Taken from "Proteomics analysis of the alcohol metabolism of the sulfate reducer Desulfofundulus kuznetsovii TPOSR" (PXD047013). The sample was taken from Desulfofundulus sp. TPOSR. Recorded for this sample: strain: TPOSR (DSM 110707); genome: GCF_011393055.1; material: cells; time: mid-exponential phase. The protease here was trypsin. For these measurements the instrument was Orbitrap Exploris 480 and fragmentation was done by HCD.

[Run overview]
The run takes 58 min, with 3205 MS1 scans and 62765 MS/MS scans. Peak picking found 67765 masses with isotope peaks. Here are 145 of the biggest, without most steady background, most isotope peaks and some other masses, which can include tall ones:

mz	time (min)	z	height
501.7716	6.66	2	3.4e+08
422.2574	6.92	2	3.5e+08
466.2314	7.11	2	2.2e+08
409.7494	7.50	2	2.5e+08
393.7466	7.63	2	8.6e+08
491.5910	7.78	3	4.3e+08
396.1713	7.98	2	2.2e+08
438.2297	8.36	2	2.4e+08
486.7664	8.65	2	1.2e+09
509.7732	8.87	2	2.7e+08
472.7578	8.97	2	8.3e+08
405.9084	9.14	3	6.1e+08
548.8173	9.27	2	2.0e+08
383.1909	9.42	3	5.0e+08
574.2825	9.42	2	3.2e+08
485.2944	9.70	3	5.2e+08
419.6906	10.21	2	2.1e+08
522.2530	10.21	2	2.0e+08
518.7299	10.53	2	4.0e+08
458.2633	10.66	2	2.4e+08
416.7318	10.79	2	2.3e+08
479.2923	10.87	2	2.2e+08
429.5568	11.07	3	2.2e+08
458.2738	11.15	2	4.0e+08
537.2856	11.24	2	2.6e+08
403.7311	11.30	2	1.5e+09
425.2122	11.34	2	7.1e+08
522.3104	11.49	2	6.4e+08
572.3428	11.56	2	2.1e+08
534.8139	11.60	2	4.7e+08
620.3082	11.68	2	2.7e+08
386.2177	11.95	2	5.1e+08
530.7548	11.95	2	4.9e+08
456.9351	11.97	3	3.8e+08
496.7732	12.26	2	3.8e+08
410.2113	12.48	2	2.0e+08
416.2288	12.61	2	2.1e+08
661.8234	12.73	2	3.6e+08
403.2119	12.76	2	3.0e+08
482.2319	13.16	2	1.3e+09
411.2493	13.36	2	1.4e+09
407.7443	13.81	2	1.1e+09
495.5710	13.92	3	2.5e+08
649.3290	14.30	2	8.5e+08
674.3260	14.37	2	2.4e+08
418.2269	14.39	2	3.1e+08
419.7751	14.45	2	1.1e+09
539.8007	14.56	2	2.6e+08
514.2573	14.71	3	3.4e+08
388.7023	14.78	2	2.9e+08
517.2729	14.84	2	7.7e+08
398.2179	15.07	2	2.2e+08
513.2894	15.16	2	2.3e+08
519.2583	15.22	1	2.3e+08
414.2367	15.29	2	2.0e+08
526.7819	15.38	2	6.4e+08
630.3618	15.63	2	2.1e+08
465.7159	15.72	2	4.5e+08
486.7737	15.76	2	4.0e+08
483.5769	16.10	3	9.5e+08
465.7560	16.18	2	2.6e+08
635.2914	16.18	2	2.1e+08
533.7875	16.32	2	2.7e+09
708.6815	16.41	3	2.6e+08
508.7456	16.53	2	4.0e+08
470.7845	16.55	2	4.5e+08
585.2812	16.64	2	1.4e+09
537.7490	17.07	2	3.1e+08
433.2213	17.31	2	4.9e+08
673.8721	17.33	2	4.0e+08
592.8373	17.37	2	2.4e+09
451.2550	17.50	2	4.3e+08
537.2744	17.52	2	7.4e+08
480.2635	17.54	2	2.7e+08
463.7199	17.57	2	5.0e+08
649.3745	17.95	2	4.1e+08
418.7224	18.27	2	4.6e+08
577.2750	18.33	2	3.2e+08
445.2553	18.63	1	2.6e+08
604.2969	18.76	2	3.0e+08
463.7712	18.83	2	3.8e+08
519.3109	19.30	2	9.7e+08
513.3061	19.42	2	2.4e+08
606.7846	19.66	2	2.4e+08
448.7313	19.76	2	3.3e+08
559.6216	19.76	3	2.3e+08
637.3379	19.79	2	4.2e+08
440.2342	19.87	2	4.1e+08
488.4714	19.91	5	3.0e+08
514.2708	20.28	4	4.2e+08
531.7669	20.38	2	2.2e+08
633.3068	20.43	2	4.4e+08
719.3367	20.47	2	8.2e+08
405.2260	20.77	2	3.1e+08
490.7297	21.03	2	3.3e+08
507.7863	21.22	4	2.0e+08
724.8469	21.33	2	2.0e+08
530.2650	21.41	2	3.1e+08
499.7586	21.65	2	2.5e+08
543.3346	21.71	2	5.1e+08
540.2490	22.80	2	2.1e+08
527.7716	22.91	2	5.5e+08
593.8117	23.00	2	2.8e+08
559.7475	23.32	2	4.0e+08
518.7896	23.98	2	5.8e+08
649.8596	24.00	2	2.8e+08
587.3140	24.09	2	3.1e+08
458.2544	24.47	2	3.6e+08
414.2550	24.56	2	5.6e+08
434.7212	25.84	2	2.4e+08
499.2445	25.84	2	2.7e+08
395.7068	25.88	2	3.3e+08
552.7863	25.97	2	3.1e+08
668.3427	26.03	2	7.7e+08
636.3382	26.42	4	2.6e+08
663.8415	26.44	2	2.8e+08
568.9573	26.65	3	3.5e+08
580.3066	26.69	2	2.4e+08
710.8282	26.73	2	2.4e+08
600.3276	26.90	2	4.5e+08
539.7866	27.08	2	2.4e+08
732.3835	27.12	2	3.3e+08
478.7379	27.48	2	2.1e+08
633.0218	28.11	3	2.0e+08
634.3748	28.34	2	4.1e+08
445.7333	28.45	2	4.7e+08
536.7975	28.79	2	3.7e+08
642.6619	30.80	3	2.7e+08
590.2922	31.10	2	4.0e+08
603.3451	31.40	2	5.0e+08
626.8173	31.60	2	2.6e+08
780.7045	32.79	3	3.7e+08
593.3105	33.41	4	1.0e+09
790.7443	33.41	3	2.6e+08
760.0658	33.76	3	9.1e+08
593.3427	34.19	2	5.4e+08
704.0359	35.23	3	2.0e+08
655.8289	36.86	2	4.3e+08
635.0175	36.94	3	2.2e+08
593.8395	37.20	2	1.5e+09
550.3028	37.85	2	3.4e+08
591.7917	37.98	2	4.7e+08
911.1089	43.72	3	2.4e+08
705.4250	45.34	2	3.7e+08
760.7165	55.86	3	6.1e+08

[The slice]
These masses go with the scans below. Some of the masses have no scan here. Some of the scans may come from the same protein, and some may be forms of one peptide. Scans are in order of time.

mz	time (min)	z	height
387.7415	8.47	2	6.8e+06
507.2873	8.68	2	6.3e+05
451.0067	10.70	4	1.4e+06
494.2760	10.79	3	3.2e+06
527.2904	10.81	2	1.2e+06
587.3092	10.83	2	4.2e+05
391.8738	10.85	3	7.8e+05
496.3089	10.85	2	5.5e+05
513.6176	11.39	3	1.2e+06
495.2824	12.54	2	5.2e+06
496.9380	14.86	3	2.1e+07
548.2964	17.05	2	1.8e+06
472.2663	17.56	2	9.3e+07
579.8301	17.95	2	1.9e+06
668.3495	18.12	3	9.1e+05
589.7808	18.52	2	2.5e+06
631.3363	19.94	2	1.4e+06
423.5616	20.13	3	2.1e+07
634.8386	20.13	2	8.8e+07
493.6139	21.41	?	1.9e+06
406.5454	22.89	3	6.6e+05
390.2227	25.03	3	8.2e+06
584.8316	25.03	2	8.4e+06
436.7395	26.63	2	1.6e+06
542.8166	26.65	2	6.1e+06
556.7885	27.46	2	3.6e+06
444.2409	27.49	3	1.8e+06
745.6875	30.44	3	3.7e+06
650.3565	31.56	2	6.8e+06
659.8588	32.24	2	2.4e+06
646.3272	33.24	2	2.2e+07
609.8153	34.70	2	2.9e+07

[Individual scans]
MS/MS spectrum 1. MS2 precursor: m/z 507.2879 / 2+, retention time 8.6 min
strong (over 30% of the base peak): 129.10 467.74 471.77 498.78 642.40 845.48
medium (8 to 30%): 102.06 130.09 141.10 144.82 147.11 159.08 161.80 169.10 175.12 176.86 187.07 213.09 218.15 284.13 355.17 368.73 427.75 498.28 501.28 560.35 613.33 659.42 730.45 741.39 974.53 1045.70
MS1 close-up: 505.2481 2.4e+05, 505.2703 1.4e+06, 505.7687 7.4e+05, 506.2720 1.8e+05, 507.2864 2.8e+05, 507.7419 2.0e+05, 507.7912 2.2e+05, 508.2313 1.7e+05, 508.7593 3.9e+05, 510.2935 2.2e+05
Sequences that fit: {"APDAVKDVAK": "very high"}
Annotated peaks: 147.11: y1 +K, 218.15: y2 +A, 560.35: y5 +KDV, 659.42: y6 +V, 730.45: y7 +A, 845.48: y8 +D, 471.77: y9^2 +P, 169.10: b2 +AP, 284.13: b3 +D, 355.17: b4 +A, 129.10: y1-H2O, 130.09: y1-NH3, 642.40: y6-NH3, 141.10: a2, 498.28: precursor-H2O^2, 498.78: precursor-NH3^2, 159.08: internal DA-CO, 187.07: internal DA, 213.09: internal PD

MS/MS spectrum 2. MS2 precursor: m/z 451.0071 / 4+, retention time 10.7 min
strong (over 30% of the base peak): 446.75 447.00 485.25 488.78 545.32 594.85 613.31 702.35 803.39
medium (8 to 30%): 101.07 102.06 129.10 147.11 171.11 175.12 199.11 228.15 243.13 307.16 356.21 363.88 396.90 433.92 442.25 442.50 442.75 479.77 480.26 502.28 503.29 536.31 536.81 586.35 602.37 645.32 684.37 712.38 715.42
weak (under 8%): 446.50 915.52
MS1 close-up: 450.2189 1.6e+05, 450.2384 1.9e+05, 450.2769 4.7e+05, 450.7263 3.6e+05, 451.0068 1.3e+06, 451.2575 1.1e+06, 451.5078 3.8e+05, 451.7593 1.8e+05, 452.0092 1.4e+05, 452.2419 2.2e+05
Sequences that fit: {"RAQEQVLSARPYARR": "very high"}
Annotated peaks: 175.12: y1 +R, 488.78: y8^2, 545.32: y9^2 +L, 363.88: y9^3, 594.85: y10^2 +V, 396.90: y10^3, 228.15: b2 +RA, 356.21: b3 +Q, 485.25: b4 +E, 243.13: b4^2, 613.31: b5 +Q, 307.16: b5^2, 712.38: b6 +V, 479.77: y8-H2O^2, 480.26: y8-NH3^2, 536.31: y9-H2O^2, 536.81: y9-NH3^2, 586.35: y10-NH3^2, 446.50: precursor-H2O^4, 446.75: precursor-NH3^4, 101.07: imm. Q, 102.06: imm. E, 447.00: precursor-NH3^4+i

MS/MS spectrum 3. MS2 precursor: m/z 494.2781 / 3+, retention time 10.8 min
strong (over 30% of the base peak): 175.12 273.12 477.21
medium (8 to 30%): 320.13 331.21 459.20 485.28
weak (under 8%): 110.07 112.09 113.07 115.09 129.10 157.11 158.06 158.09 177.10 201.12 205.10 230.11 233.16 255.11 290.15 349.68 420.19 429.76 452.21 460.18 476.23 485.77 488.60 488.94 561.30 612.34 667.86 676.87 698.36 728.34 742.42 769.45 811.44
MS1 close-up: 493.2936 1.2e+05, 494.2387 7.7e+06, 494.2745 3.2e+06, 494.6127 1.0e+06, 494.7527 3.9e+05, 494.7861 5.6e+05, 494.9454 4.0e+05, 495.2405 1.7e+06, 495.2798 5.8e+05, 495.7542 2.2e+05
Sequences that fit: {"KEVAELLHEKER": "very high"}
Annotated peaks: 175.12: y1 +R, 561.30: y4 +EKE, 698.36: y5 +H, 349.68: y5^2, 811.44: y6 +L, 612.34: y10^2, 676.87: y11^2 +E, 157.11: y1-H2O, 158.09: y1-NH3, 667.86: y11-H2O^2, 488.60: precursor-NH3^3, 110.07: imm. H, 112.09: imm. R-NH3, 488.94: precursor-NH3^3+i

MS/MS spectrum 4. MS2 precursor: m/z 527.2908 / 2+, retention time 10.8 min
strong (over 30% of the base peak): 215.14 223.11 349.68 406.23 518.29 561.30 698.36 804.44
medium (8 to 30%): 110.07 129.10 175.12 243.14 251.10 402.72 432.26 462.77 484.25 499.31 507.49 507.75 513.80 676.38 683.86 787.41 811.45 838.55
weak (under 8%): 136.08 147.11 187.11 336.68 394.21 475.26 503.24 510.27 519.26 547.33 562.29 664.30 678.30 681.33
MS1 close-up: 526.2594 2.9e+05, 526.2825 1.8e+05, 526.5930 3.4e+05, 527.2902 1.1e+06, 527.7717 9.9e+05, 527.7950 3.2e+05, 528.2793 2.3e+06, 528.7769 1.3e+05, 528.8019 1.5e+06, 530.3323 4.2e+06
Relative to scan 3, this peptide measures about 427.25 Da lighter. The two peak together, so the shorter may have broken off the longer in the ion source. The peaks in common include that scan's y1, y4, y5, y5^2 and y6.
Sequences that fit: {"ELLHEKER": "very high"}
Annotated peaks: 175.12: y1 +R, 432.26: y3 +KE, 561.30: y4 +E, 698.36: y5 +H, 349.68: y5^2, 811.45: y6 +L, 406.23: y6^2, 462.77: y7^2 +L, 243.14: b2 +EL, 681.33: y5-NH3, 475.26: b4-H2O, 215.14: a2, 518.29: precursor-H2O^2, 110.07: imm. H

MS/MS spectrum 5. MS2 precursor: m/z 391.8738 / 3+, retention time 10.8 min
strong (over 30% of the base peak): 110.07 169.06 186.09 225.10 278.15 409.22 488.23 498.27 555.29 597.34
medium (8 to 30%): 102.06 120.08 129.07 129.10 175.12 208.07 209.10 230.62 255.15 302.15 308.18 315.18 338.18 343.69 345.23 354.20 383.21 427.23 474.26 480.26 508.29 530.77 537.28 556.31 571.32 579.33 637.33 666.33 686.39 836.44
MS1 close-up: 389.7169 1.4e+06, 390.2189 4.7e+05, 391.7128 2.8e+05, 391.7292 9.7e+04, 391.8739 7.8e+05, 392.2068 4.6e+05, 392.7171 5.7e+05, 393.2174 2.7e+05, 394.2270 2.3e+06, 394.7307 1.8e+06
Sequences that fit: {"LSHAQEVARY": "very high"}
Annotated peaks: 508.29: y4, 637.33: y5 +E, 530.77: y9^2, 338.18: b3 +LSH, 409.22: b4 +A, 537.28: b5 +Q, 666.33: b6 +E, 836.44: b8 +VA, 102.06: imm. E, 110.07: imm. H

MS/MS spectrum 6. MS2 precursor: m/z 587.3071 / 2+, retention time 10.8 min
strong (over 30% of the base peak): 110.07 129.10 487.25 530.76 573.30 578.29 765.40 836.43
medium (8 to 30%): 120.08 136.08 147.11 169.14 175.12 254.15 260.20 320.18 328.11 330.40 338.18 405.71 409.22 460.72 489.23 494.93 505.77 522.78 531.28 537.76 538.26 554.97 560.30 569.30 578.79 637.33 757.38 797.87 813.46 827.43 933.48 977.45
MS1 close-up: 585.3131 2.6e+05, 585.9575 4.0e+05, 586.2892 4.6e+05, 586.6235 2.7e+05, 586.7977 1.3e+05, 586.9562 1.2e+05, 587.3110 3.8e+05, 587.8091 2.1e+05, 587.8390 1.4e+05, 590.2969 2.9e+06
Same neutral mass as scan 5, in a different charge state and at about the same time. The peaks in common include scan 5's b3, b4, b8, y5 and y9^2.
Sequences that fit: {"LSHAQEVARY": "very high"}
Annotated peaks: 637.33: y5, 487.25: y8^2 +HAQ, 530.76: y9^2 +S, 338.18: b3 +LSH, 409.22: b4 +A, 765.40: b7 +QEV, 836.43: b8 +A, 320.18: b3-H2O, 578.29: precursor-H2O^2, 110.07: imm. H, 136.08: imm. Y

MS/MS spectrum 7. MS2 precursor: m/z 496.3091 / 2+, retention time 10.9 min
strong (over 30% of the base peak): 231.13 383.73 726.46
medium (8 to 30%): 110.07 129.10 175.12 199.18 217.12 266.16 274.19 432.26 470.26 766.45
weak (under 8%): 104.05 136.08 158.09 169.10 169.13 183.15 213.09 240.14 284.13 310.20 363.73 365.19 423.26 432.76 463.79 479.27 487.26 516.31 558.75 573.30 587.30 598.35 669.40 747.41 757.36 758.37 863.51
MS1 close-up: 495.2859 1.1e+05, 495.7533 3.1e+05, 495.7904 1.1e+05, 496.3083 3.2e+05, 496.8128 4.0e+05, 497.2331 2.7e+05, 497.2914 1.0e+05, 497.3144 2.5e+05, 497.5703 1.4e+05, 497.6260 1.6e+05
Sequences that fit: {"KHPLLEVR": "high"}
Annotated peaks: 175.12: y1 +R, 274.19: y2 +V, 516.31: y4 +LE, 726.46: y6 +PL, 363.73: y6^2, 863.51: y7 +H, 432.26: y7^2, 266.16: b2 +KH, 158.09: y1-NH3, 423.26: y7-H2O^2, 110.07: imm. H

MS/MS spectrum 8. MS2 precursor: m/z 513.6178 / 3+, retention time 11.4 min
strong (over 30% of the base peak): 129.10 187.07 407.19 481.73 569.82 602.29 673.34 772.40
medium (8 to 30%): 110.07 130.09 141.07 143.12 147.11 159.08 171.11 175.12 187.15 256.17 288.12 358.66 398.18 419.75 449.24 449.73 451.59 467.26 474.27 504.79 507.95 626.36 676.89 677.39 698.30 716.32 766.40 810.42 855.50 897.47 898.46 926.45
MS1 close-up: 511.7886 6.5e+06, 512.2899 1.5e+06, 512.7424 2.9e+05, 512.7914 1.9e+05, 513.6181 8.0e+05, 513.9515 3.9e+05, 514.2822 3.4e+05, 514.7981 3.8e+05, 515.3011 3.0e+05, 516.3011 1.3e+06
Sequences that fit: {"GETIKLSHAQEVAR": "very high"}
Annotated peaks: 175.12: y1 +R, 474.27: y4 +EVA, 810.42: y7 +HAQ, 897.47: y8 +S, 449.24: y8^2, 569.82: y10^2 +KL, 626.36: y11^2 +I, 676.89: y12^2 +T, 451.59: y12^3, 187.07: b2 +GE, 288.12: b3 +T, 159.08: a2, 507.95: precursor-NH3^3, 110.07: imm. H, 677.39: y12^2+i, 898.46: y8+i

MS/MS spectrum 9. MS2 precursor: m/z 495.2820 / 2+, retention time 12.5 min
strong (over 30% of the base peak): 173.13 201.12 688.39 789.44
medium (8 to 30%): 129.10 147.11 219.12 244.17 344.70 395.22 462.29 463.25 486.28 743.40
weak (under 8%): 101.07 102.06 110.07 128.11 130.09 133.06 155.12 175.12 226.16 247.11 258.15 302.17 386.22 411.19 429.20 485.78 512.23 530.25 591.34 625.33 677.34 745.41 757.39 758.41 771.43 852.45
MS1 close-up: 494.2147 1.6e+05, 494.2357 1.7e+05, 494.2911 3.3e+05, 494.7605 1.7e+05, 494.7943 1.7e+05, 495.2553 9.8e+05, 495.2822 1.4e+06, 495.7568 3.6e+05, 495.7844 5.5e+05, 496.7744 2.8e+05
Sequences that fit: {"TVTPETTIK": "very high"}
Annotated peaks: 147.11: y1 +K, 462.29: y4 +TTI, 591.34: y5 +E, 688.39: y6 +P, 344.70: y6^2, 789.44: y7 +T, 395.22: y7^2, 201.12: b2 +TV, 302.17: b3 +T, 129.10: y1-H2O, 130.09: y1-NH3, 771.43: y7-H2O, 386.22: y7-H2O^2, 173.13: a2, 486.28: precursor-H2O^2, 429.20: internal TPET, 102.06: imm. E

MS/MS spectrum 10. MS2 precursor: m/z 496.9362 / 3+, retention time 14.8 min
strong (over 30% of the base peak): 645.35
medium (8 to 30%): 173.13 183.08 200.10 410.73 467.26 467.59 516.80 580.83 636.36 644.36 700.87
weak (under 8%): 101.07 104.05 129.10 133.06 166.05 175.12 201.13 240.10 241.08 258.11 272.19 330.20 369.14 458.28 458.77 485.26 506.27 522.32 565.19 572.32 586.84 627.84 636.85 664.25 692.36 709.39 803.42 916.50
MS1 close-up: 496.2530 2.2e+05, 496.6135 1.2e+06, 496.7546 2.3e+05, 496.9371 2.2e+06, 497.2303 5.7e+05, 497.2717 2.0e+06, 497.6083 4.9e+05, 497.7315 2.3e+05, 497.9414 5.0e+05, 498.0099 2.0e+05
Sequences that fit: {"AQEQVLSARPYAR": "very high"}
Annotated peaks: 175.12: y1 +R, 506.27: y4 +PYA, 410.73: y7^2 +SAR, 467.26: y8^2 +L, 516.80: y9^2 +V, 580.83: y10^2 +Q, 645.35: y11^2 +E, 709.39: y12^2 +Q, 200.10: b2 +AQ, 803.42: y7-NH3, 916.50: y8-NH3, 572.32: y10-NH3^2, 636.85: y11-NH3^2, 700.87: y12-NH3^2, 183.08: b2-NH3, 173.13: internal LS-CO, 201.13: internal LS, 240.10: internal QE-H2O, 258.11: internal QE, 101.07: imm. Q

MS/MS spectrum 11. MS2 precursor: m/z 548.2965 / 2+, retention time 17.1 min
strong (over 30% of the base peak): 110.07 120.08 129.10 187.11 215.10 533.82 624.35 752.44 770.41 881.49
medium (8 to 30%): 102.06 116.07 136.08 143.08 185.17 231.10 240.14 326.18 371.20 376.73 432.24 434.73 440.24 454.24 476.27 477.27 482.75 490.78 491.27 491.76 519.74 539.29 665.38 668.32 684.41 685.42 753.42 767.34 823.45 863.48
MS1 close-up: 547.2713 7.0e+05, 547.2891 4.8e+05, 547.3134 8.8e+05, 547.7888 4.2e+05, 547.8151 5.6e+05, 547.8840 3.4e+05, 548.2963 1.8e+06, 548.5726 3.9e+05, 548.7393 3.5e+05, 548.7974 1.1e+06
Sequences that fit: {"DVEKANLHGL": "very high"}
Annotated peaks: 326.18: y3 +HGL, 624.35: y6 +ANL, 752.44: y7 +K, 376.73: y7^2, 881.49: y8 +E, 490.78: y9^2 +V, 215.10: b2 +DV, 770.41: b7, 454.24: b8^2 +H, 482.75: b9^2 +G, 863.48: y8-H2O, 432.24: y8-H2O^2, 187.11: a2, 539.29: precursor-H2O^2, 102.06: imm. E, 110.07: imm. H

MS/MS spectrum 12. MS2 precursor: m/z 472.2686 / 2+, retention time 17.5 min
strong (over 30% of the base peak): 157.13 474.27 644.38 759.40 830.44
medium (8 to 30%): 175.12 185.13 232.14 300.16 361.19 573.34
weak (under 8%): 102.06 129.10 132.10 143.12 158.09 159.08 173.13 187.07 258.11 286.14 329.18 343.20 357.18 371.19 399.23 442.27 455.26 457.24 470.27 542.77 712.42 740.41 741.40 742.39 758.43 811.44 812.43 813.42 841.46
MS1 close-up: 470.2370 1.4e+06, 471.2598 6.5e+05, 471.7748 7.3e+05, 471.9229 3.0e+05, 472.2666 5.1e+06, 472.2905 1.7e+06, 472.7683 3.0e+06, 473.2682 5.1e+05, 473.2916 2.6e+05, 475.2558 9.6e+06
Sequences that fit: {"IADAVLEGR": "very high"}
Annotated peaks: 175.12: y1 +R, 232.14: y2 +G, 361.19: y3 +E, 474.27: y4 +L, 573.34: y5 +V, 644.38: y6 +A, 759.40: y7 +D, 830.44: y8 +A, 185.13: b2 +IA, 300.16: b3 +D, 371.19: b4 +A, 470.27: b5 +V, 158.09: y1-NH3, 457.24: y4-NH3, 741.40: y7-H2O, 812.43: y8-H2O, 813.42: y8-NH3, 157.13: a2, 442.27: a5, 159.08: internal AD-CO, 187.07: internal AD, 258.11: internal ADA, 286.14: internal DAV, 357.18: internal ADAV, 399.23: internal DAVL, 102.06: imm. E

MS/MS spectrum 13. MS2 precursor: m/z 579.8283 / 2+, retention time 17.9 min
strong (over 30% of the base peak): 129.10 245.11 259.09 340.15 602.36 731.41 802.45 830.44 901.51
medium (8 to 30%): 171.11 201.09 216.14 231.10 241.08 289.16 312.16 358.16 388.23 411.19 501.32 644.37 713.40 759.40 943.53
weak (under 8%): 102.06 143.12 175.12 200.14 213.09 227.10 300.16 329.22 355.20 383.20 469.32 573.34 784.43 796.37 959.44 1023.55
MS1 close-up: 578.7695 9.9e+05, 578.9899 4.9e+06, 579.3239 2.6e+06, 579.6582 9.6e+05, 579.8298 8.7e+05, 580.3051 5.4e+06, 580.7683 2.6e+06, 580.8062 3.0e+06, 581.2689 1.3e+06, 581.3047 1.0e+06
Compared with scan 12, the neutral mass is about 215.12 Da heavier. The peaks in common include that scan's y1, y5, y6, y7 and y8.
Sequences that fit: {"SKIADAVLEGR": "very high"}
Annotated peaks: 175.12: y1 +R, 573.34: y5, 644.37: y6 +A, 759.40: y7 +D, 830.44: y8 +A, 943.53: y9 +I, 216.14: b2 +SK, 329.22: b3 +I, 102.06: imm. E

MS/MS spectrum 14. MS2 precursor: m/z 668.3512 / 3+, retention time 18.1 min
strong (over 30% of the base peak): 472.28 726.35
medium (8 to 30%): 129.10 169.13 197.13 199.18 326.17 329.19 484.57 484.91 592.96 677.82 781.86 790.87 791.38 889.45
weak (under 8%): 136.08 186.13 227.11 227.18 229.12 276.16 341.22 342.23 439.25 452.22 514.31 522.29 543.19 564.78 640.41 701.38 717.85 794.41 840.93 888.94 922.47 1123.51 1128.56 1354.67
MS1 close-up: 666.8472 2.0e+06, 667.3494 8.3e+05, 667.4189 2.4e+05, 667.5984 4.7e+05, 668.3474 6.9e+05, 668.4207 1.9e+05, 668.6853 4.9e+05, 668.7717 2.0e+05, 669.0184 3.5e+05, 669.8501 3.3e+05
Sequences that fit: {"LLPVEPPEGQENGEGKPGR": "high"}
Annotated peaks: 329.19: y3 +PGR, 514.31: y5 +GK, 564.78: y11^2, 677.82: y13^2 +PE, 726.35: y14^2 +P, 790.87: y15^2 +E, 888.94: y17^2 +PV, 592.96: y17^3, 227.18: b2 +LL, 781.86: y15-H2O^2, 199.18: a2, 169.13: internal PV-CO, 186.13: internal GK, 197.13: internal PV, 227.11: internal EP, 229.12: internal VE, 326.17: internal PVE, 439.25: internal LPVE, 889.45: y17^2+i

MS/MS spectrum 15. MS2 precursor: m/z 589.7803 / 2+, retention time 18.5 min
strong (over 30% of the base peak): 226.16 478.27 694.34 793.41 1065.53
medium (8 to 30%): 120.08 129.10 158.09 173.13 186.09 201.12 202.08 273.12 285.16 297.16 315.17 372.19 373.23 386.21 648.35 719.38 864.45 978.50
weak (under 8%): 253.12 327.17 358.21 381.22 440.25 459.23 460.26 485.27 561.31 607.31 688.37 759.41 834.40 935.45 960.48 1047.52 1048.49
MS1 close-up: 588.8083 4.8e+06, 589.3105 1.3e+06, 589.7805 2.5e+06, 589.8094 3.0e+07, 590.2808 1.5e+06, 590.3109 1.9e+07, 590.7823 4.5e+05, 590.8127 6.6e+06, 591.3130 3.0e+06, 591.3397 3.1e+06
Sequences that fit: {"ENTDASTWVR": "high"}
Annotated peaks: 460.26: y3 +WVR, 561.31: y4 +T, 648.35: y5 +S, 719.38: y6 +A, 834.40: y7 +D, 935.45: y8 +T, 158.09: y1-NH3, 459.23: y8-H2O^2

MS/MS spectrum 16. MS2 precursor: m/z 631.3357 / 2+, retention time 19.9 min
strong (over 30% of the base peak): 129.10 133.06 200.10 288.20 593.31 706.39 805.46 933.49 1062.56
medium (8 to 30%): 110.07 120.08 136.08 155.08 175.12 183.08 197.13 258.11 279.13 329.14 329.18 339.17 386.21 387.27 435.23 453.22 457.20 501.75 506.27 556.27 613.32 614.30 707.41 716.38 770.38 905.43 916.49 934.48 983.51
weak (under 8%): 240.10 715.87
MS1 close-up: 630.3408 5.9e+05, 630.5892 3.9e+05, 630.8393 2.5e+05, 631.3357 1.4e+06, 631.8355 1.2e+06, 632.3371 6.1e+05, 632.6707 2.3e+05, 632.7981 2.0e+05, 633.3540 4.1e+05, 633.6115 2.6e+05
Sequences that fit: {"AQEQVLSARPY": "very high"}
Annotated peaks: 279.13: y2 +PY, 435.23: y3 +R, 506.27: y4 +A, 593.31: y5 +S, 706.39: y6 +L, 805.46: y7 +V, 1062.56: y9 +EQ, 200.10: b2 +AQ, 329.14: b3 +E, 457.20: b4 +Q, 556.27: b5 +V, 983.51: b9, 916.49: y8-NH3, 183.08: b2-NH3, 240.10: internal QE-H2O, 258.11: internal QE, 136.08: imm. Y

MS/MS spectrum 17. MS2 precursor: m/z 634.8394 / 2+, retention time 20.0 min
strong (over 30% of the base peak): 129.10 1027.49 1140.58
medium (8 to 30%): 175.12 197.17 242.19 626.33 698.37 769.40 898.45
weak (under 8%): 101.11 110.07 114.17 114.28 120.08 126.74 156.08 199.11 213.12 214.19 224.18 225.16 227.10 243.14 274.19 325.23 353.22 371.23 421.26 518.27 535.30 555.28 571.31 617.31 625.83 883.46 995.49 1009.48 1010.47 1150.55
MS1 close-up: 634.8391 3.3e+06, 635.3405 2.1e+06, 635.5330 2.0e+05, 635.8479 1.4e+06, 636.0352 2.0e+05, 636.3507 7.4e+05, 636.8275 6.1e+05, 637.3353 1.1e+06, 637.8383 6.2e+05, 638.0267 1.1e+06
Sequences that fit: {"KIEEAYNFVR": "very high"}
Annotated peaks: 175.12: y1 +R, 274.19: y2 +V, 421.26: y3 +F, 535.30: y4 +N, 698.37: y5 +Y, 769.40: y6 +A, 898.45: y7 +E, 1027.49: y8 +E, 1140.58: y9 +I, 242.19: b2 +KI, 371.23: b3 +E, 571.31: b5 +EA, 995.49: b8 +YNF, 518.27: y4-NH3, 1009.48: y8-H2O, 1010.47: y8-NH3, 224.18: b2-H2O, 225.16: b2-NH3, 353.22: b3-H2O, 101.11: a1, 214.19: a2, 625.83: precursor-H2O^2, 626.33: precursor-NH3^2, 243.14: internal IE, 120.08: imm. F

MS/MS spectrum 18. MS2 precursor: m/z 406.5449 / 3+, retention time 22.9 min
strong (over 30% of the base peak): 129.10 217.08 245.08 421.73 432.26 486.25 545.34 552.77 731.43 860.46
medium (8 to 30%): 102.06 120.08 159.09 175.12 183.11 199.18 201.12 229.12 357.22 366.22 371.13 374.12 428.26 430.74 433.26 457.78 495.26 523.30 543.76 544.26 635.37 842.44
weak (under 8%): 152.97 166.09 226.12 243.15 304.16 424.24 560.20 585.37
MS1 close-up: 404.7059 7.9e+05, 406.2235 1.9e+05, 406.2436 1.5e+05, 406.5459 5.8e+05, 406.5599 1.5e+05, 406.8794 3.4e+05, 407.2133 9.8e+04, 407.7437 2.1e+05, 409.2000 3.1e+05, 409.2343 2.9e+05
Sequences that fit: {"LDEEWLKER": "very high"}
Annotated peaks: 175.12: y1 +R, 304.16: y2 +E, 432.26: y3 +K, 545.34: y4 +L, 731.43: y5 +W, 366.22: y5^2, 860.46: y6 +E, 430.74: y6^2, 495.26: y7^2 +E, 552.77: y8^2 +D, 229.12: b2 +LD, 421.73: y6-H2O^2, 486.25: y7-H2O^2, 543.76: y8-H2O^2, 544.26: y8-NH3^2, 201.12: a2, 217.08: internal DE-CO, 245.08: internal DE, 374.12: internal DEE, 560.20: internal DEEW, 102.06: imm. E, 159.09: imm. W

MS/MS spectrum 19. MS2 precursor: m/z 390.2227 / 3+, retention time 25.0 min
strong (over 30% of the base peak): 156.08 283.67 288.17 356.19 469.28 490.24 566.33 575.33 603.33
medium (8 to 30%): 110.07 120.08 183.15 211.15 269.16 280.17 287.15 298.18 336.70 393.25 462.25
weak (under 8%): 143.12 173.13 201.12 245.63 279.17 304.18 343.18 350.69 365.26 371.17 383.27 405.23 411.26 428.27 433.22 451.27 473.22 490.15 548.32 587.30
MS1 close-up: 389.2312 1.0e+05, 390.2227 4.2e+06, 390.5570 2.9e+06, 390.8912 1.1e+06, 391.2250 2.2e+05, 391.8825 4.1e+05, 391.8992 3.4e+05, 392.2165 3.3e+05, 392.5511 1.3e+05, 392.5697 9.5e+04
Sequences that fit: {"FREGLPISIH": "very high"}
Annotated peaks: 156.08: y1 +H, 269.16: y2 +I, 356.19: y3 +S, 469.28: y4 +I, 566.33: y5 +P, 283.67: y5^2, 304.18: b2 +FR, 433.22: b3 +E, 490.24: b4 +G, 245.63: b4^2, 603.33: b5 +L, 350.69: b6^2 +P, 451.27: y4-H2O, 548.32: y5-H2O, 287.15: b2-NH3, 473.22: b4-NH3, 405.23: a3, 462.25: a4, 575.33: a5, 173.13: internal IS-CO, 183.15: internal LP-CO, 201.12: internal IS, 211.15: internal LP, 280.17: internal PIS-H2O, 298.18: internal PIS, 343.18: internal REG, 411.26: internal LPIS, 110.07: imm. H, 120.08: imm. F

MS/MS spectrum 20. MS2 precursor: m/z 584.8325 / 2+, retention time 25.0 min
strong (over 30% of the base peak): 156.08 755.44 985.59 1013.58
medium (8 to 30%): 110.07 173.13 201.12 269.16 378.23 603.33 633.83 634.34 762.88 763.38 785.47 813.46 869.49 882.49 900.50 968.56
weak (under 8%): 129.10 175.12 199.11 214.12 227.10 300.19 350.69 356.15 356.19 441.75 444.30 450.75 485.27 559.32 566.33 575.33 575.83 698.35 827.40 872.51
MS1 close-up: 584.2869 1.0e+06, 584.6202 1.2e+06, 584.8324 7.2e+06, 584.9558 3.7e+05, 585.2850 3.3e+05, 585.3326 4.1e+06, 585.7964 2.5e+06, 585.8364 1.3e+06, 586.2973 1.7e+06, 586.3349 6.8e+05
Same neutral mass as scan 19, in a different charge state and at about the same time. Shared peaks include that scan's b5, b6^2, y1, y2, y3 and y5.
Sequences that fit: {"FREGLPISIH": "very high"}
Annotated peaks: 156.08: y1 +H, 269.16: y2 +I, 356.19: y3 +S, 566.33: y5 +PI, 603.33: b5, 350.69: b6^2 +P, 813.46: b7 +I, 900.50: b8 +S, 450.75: b8^2, 1013.58: b9 +I, 882.49: b8-H2O, 441.75: b8-H2O^2, 575.33: a5, 785.47: a7, 872.51: a8, 985.59: a9, 575.83: precursor-H2O^2, 173.13: internal IS-CO, 201.12: internal IS, 110.07: imm. H

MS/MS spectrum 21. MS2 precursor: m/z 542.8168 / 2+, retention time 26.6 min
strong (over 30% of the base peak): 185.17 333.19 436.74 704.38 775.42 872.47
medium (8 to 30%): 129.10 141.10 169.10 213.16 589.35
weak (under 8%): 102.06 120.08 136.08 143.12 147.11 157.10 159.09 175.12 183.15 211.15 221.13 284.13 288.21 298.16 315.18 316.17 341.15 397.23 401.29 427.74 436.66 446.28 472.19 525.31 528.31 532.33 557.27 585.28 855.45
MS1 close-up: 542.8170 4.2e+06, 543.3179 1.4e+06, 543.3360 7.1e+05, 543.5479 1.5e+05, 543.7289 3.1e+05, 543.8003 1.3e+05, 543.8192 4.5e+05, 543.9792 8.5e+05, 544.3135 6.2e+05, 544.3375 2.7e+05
Sequences that fit: {"LVPADGMIIR": "very high"}
Annotated peaks: 175.12: y1 +R, 288.21: y2 +I, 401.29: y3 +I, 532.33: y4 +M, 589.35: y5 +G, 704.38: y6 +D, 775.42: y7 +A, 872.47: y8 +P, 436.74: y8^2, 213.16: b2 +LV, 427.74: y8-H2O^2, 185.17: a2, 141.10: internal PA-CO, 169.10: internal PA, 284.13: internal PAD, 341.15: internal PADG, 472.19: internal PADGM, 585.28: internal PADGMI

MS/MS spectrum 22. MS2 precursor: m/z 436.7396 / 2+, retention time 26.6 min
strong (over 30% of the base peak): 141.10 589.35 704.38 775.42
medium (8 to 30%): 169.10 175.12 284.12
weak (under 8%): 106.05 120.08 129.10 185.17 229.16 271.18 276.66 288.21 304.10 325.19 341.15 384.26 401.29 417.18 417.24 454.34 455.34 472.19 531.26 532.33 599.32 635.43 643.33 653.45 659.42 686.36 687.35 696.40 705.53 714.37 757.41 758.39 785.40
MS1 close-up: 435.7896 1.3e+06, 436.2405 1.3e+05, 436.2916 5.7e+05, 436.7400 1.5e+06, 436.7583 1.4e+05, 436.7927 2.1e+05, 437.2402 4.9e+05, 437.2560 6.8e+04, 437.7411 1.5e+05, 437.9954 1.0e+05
Against scan 21, the neutral mass is about 212.15 Da lighter. The two peak together, so the shorter may have broken off the longer in the ion source. Shared peaks include that scan's y1, y2, y3, y4, y5, y6 and y7.
Sequences that fit: {"PADGMIIR": "very high"}
Annotated peaks: 175.12: y1 +R, 288.21: y2 +I, 401.29: y3 +I, 532.33: y4 +M, 589.35: y5 +G, 704.38: y6 +D, 775.42: y7 +A, 169.10: b2 +PA, 284.12: b3 +D, 341.15: b4 +G, 472.19: b5 +M, 271.18: y2-NH3, 384.26: y3-NH3, 687.35: y6-NH3, 757.41: y7-H2O, 758.39: y7-NH3, 141.10: a2, 304.10: internal DGM

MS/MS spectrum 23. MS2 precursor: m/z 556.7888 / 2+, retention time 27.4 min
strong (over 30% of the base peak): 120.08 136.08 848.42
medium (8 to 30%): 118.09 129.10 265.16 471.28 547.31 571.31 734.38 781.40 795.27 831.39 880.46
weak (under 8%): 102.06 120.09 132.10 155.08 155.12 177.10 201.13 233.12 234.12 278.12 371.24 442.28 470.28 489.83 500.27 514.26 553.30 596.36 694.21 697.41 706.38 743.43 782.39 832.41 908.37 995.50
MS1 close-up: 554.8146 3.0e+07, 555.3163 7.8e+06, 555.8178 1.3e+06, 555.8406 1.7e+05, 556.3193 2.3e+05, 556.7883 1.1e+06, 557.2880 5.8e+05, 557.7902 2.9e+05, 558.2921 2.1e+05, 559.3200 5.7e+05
Compared with scan 17, the neutral mass is about 156.10 Da lighter. The peaks in common include that scan's b3, b5 and b8. Moved by the same mass: that scan's y2 to 118.09 (y1 here), y3 to 265.16 (y2 here).
Sequences that fit: {"KIEEAYNFV": "very high"}
Annotated peaks: 118.09: y1 +V, 265.16: y2 +F, 371.24: b3 +KIE, 500.27: b4 +E, 571.31: b5 +A, 734.38: b6 +Y, 848.42: b7 +N, 995.50: b8 +F, 553.30: b5-H2O, 831.39: b7-NH3, 706.38: a6, 278.12: internal YN, 102.06: imm. E, 120.08: imm. F, 136.08: imm. Y

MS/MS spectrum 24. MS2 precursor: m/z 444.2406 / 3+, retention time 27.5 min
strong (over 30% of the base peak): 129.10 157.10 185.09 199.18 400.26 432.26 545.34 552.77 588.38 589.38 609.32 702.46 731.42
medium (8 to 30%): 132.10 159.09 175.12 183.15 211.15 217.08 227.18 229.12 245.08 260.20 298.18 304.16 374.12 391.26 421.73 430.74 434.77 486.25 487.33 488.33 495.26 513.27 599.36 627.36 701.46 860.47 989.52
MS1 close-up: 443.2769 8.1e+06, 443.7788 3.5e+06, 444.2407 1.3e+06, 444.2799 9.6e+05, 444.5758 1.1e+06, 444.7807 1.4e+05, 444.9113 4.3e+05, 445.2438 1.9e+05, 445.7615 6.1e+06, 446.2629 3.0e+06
Against scan 18, this peptide measures about 113.09 Da heavier. Shared peaks include that scan's y2, y3, y4, y5, y6, y6^2, y7^2 and y8^2.
Sequences that fit: {"LLDEEWLKER": "very high"}
Annotated peaks: 175.12: y1 +R, 304.16: y2 +E, 432.26: y3 +K, 545.34: y4 +L, 731.42: y5 +W, 860.47: y6 +E, 430.74: y6^2, 989.52: y7 +E, 495.26: y7^2, 552.77: y8^2 +D, 609.32: y9^2 +L, 227.18: b2 +LL, 421.73: y6-H2O^2, 486.25: y7-H2O^2, 199.18: a2, 374.12: internal DEE, 159.09: imm. W

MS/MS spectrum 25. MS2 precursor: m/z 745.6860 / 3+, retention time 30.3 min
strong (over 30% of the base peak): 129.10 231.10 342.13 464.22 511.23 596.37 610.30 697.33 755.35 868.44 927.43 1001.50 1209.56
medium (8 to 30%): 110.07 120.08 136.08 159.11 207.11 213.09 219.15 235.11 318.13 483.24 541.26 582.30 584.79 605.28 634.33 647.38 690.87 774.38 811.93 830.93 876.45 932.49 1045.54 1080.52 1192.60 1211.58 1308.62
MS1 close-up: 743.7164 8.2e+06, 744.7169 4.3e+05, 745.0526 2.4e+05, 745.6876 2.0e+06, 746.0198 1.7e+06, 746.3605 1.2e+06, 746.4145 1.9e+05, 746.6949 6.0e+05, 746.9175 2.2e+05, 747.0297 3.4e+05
Sequences that fit: {"VFQQHDLPDEVPEFHVSPD": "high"}
Annotated peaks: 231.10: y2 +PD, 318.13: y3 +S, 927.43: y8, 464.22: y8^2, 755.35: b6, 868.44: b7 +L, 483.24: b8^2 +P, 1080.52: b9 +D, 1209.56: b10 +E, 605.28: b10^2, 1308.62: b11 +V, 213.09: y2-H2O, 219.15: a2, 342.13: internal PDE, 511.23: internal PEFH, 610.30: internal PEFHV, 697.33: internal PEFHVS, 110.07: imm. H, 120.08: imm. F

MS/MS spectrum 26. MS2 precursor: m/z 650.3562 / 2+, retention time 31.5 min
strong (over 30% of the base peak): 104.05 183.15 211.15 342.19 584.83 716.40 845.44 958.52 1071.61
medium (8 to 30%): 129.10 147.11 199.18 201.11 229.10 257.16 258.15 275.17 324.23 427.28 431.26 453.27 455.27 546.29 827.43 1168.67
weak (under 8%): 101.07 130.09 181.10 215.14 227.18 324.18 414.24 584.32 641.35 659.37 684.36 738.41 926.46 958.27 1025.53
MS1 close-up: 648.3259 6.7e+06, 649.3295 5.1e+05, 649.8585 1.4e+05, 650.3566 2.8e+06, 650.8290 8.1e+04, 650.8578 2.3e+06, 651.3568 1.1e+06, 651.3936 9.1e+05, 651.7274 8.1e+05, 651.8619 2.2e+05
Sequences that fit: {"MPILEGLDGVQK": "very high"}
Annotated peaks: 147.11: y1 +K, 275.17: y2 +Q, 431.26: y4 +GV, 546.29: y5 +D, 659.37: y6 +L, 716.40: y7 +G, 845.44: y8 +E, 958.52: y9 +L, 1071.61: y10 +I, 1168.67: y11 +P, 584.83: y11^2, 229.10: b2 +MP, 342.19: b3 +I, 455.27: b4 +L, 584.32: b5 +E, 926.46: b9, 129.10: y1-H2O, 130.09: y1-NH3, 257.16: y2-H2O, 258.15: y2-NH3, 414.24: y4-NH3, 827.43: y8-H2O, 324.18: b3-H2O, 201.11: a2, 427.28: a4, 641.35: precursor-H2O^2, 183.15: internal PI-CO, 199.18: internal IL-CO, 211.15: internal PI, 227.18: internal IL, 324.23: internal PIL, 453.27: internal PILE, 101.07: imm. Q, 104.05: imm. M

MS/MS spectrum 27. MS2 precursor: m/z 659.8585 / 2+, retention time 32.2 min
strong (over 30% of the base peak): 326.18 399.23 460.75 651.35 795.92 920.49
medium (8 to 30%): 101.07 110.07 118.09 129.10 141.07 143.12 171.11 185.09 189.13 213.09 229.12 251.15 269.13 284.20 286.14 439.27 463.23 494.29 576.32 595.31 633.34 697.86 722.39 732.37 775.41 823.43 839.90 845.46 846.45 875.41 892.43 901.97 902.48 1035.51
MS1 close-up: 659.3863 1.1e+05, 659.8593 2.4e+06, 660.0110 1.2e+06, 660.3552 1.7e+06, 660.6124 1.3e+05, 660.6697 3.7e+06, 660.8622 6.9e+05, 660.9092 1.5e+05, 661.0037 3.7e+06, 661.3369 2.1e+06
Sequences that fit: {"LGLDPTAPDIHLG": "very high"}
Annotated peaks: 189.13: y2 +LG, 326.18: y3 +H, 439.27: y4 +I, 651.35: y6 +PD, 722.39: y7 +A, 823.43: y8 +T, 920.49: y9 +P, 460.75: y9^2, 1035.51: y10 +D, 171.11: b2 +LG, 284.20: b3 +L, 399.23: b4 +D, 633.34: y6-H2O, 902.48: y9-H2O, 143.12: a2, 185.09: internal DP-CO, 213.09: internal DP, 229.12: internal LD, 251.15: internal IH, 286.14: internal GLD, 463.23: internal PDIH, 576.32: internal PDIHL, 595.31: internal PTAPDI, 110.07: imm. H

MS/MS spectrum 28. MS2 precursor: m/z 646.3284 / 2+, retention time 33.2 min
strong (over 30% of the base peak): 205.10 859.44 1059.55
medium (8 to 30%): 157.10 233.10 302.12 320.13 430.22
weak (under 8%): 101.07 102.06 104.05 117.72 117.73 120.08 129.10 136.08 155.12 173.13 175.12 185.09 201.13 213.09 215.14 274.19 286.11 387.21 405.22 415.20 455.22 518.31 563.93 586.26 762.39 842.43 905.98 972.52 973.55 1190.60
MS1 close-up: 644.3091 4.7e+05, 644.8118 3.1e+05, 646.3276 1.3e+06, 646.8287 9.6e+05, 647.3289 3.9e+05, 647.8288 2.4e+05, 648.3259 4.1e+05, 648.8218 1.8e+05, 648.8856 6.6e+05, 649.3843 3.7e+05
Sequences that fit: {"TMSLPDELMVR": "very high"}
Annotated peaks: 175.12: y1 +R, 274.19: y2 +V, 518.31: y4 +LM, 762.39: y6 +DE, 859.44: y7 +P, 430.22: y7^2, 972.52: y8 +L, 1059.55: y9 +S, 1190.60: y10 +M, 233.10: b2 +TM, 320.13: b3 +S, 302.12: b3-H2O, 415.20: b4-H2O, 205.10: a2, 173.13: internal SL-CO, 185.09: internal PD-CO, 201.13: internal SL, 213.09: internal PD, 455.22: internal LPDE, 586.26: internal PDELM, 102.06: imm. E, 104.05: imm. M

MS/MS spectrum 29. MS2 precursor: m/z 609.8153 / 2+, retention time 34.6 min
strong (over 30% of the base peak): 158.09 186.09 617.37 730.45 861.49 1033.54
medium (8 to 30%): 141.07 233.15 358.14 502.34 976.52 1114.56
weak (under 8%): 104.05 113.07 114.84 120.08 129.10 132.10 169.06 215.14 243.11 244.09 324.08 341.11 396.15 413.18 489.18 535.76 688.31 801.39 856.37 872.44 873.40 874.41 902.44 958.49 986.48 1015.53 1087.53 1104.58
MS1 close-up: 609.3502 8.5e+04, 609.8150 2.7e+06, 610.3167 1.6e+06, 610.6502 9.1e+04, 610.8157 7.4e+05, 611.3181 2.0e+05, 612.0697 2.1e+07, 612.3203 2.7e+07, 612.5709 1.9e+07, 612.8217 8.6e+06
Sequences that fit: {"NAGDMIDRLTL": "very high"}
Annotated peaks: 132.10: y1 +L, 233.15: y2 +T, 502.34: y4 +RL, 617.37: y5 +D, 730.45: y6 +I, 861.49: y7 +M, 976.52: y8 +D, 1033.54: y9 +G, 1104.58: y10 +A, 186.09: b2 +NA, 243.11: b3 +G, 358.14: b4 +D, 489.18: b5 +M, 873.40: b8 +IDR, 986.48: b9 +L, 1087.53: b10 +T, 215.14: y2-H2O, 1015.53: y9-H2O, 169.06: b2-NH3, 341.11: b4-NH3, 856.37: b8-NH3, 535.76: b10-NH3^2, 158.09: a2, 958.49: a9, 244.09: internal AGD, 104.05: imm. M

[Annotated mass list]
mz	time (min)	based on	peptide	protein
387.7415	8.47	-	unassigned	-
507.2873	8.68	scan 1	APDAVKDVAK	Immunoglobulin-like domain of spore germination (A0A1M6HEX4)
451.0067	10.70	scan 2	RAQEQVLSARPYARR	atpG
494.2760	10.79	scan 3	KEVAELLHEKER	a variant or close relative of rpsB
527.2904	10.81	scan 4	ELLHEKER	a variant or close relative of rpsB
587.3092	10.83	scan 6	LSHAQEVARY	atpG
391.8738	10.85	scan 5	LSHAQEVARY	atpG
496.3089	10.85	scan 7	KHPLLEVR	atpG
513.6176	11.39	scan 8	GETIKLSHAQEVAR	atpG
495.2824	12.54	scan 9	TVTPETTIK	tRNA nucleotidyltransferase (CCA-adding enzyme) (A0A1M6HEQ0)
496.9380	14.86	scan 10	AQEQVLSARPYAR	atpG
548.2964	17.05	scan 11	DVEKANLHGL	tRNA nucleotidyltransferase (CCA-adding enzyme) (A0A1M6HEQ0)
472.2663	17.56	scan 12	IADAVLEGR	rpsB
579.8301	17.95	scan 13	SKIADAVLEGR	rpsB
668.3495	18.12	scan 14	LLPVEPPEGQENGEGKPGR	atpG
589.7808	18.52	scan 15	ENTDASTWVR	Immunoglobulin-like domain of spore germination (A0A1M6HEX4)
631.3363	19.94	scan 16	AQEQVLSARPY	atpG
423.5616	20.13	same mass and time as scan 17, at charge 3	KIEEAYNFVR	rpsB
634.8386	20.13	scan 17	KIEEAYNFVR	rpsB
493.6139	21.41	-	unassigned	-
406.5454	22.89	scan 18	LDEEWLKER	tRNA nucleotidyltransferase (CCA-adding enzyme) (A0A1M6HEQ0)
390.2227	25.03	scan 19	FREGLPISIH	tyrS
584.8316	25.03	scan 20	FREGLPISIH	tyrS
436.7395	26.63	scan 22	PADGMIIR	tyrS
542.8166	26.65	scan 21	LVPADGMIIR	tyrS
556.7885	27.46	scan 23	KIEEAYNFV	rpsB
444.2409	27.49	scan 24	LLDEEWLKER	tRNA nucleotidyltransferase (CCA-adding enzyme) (A0A1M6HEQ0)
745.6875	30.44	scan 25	VFQQHDLPDEVPEFHVSPD	tyrS
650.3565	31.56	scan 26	MPILEGLDGVQK	tyrS
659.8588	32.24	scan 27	LGLDPTAPDIHLG	tyrS
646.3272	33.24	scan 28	TMSLPDELMVR	tyrS
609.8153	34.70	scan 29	NAGDMIDRLTL	atpG

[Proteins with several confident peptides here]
- Scans 1 and 15: 2 peptides of Immunoglobulin-like domain of spore germination (SAMN02745219_01996, A0A1M6HEX4, Desulfofundulus thermosubterraneus). These scans cover residues 53-62 and 65-74 of its 282 residues.
- Scans 2, 5, 6, 7, 8, 10, 14, 16 and 29: 8 peptides of ATP synthase gamma chain (atpG, A0A1M6HNZ6, Desulfofundulus thermosubterraneus). These scans cover residues 34-48, 64-71, 138-152, 185-203 and 253-263 of its 288 residues.
- Scans 3, 4, 12, 13, 17 and 23: 6 peptides of Small ribosomal subunit protein uS2 (rpsB, A0A1M6B2R9, Desulfofundulus thermosubterraneus) or of its close relatives.
- Scans 9, 11, 18 and 24: 4 peptides of tRNA nucleotidyltransferase (CCA-adding enzyme) (SAMN02745219_01993, A0A1M6HEQ0, Desulfofundulus thermosubterraneus). These scans cover residues 320-328, 358-367 and 798-807 of its 878 residues.
- Scans 19, 20, 21, 22, 25, 26, 27 and 28: 7 peptides of Tyrosine--tRNA ligase (tyrS, A0A1M6F513, Desulfofundulus thermosubterraneus). These scans cover residues 42-54, 160-169, 219-230, 252-262, 320-338 and 386-395 of its 408 residues.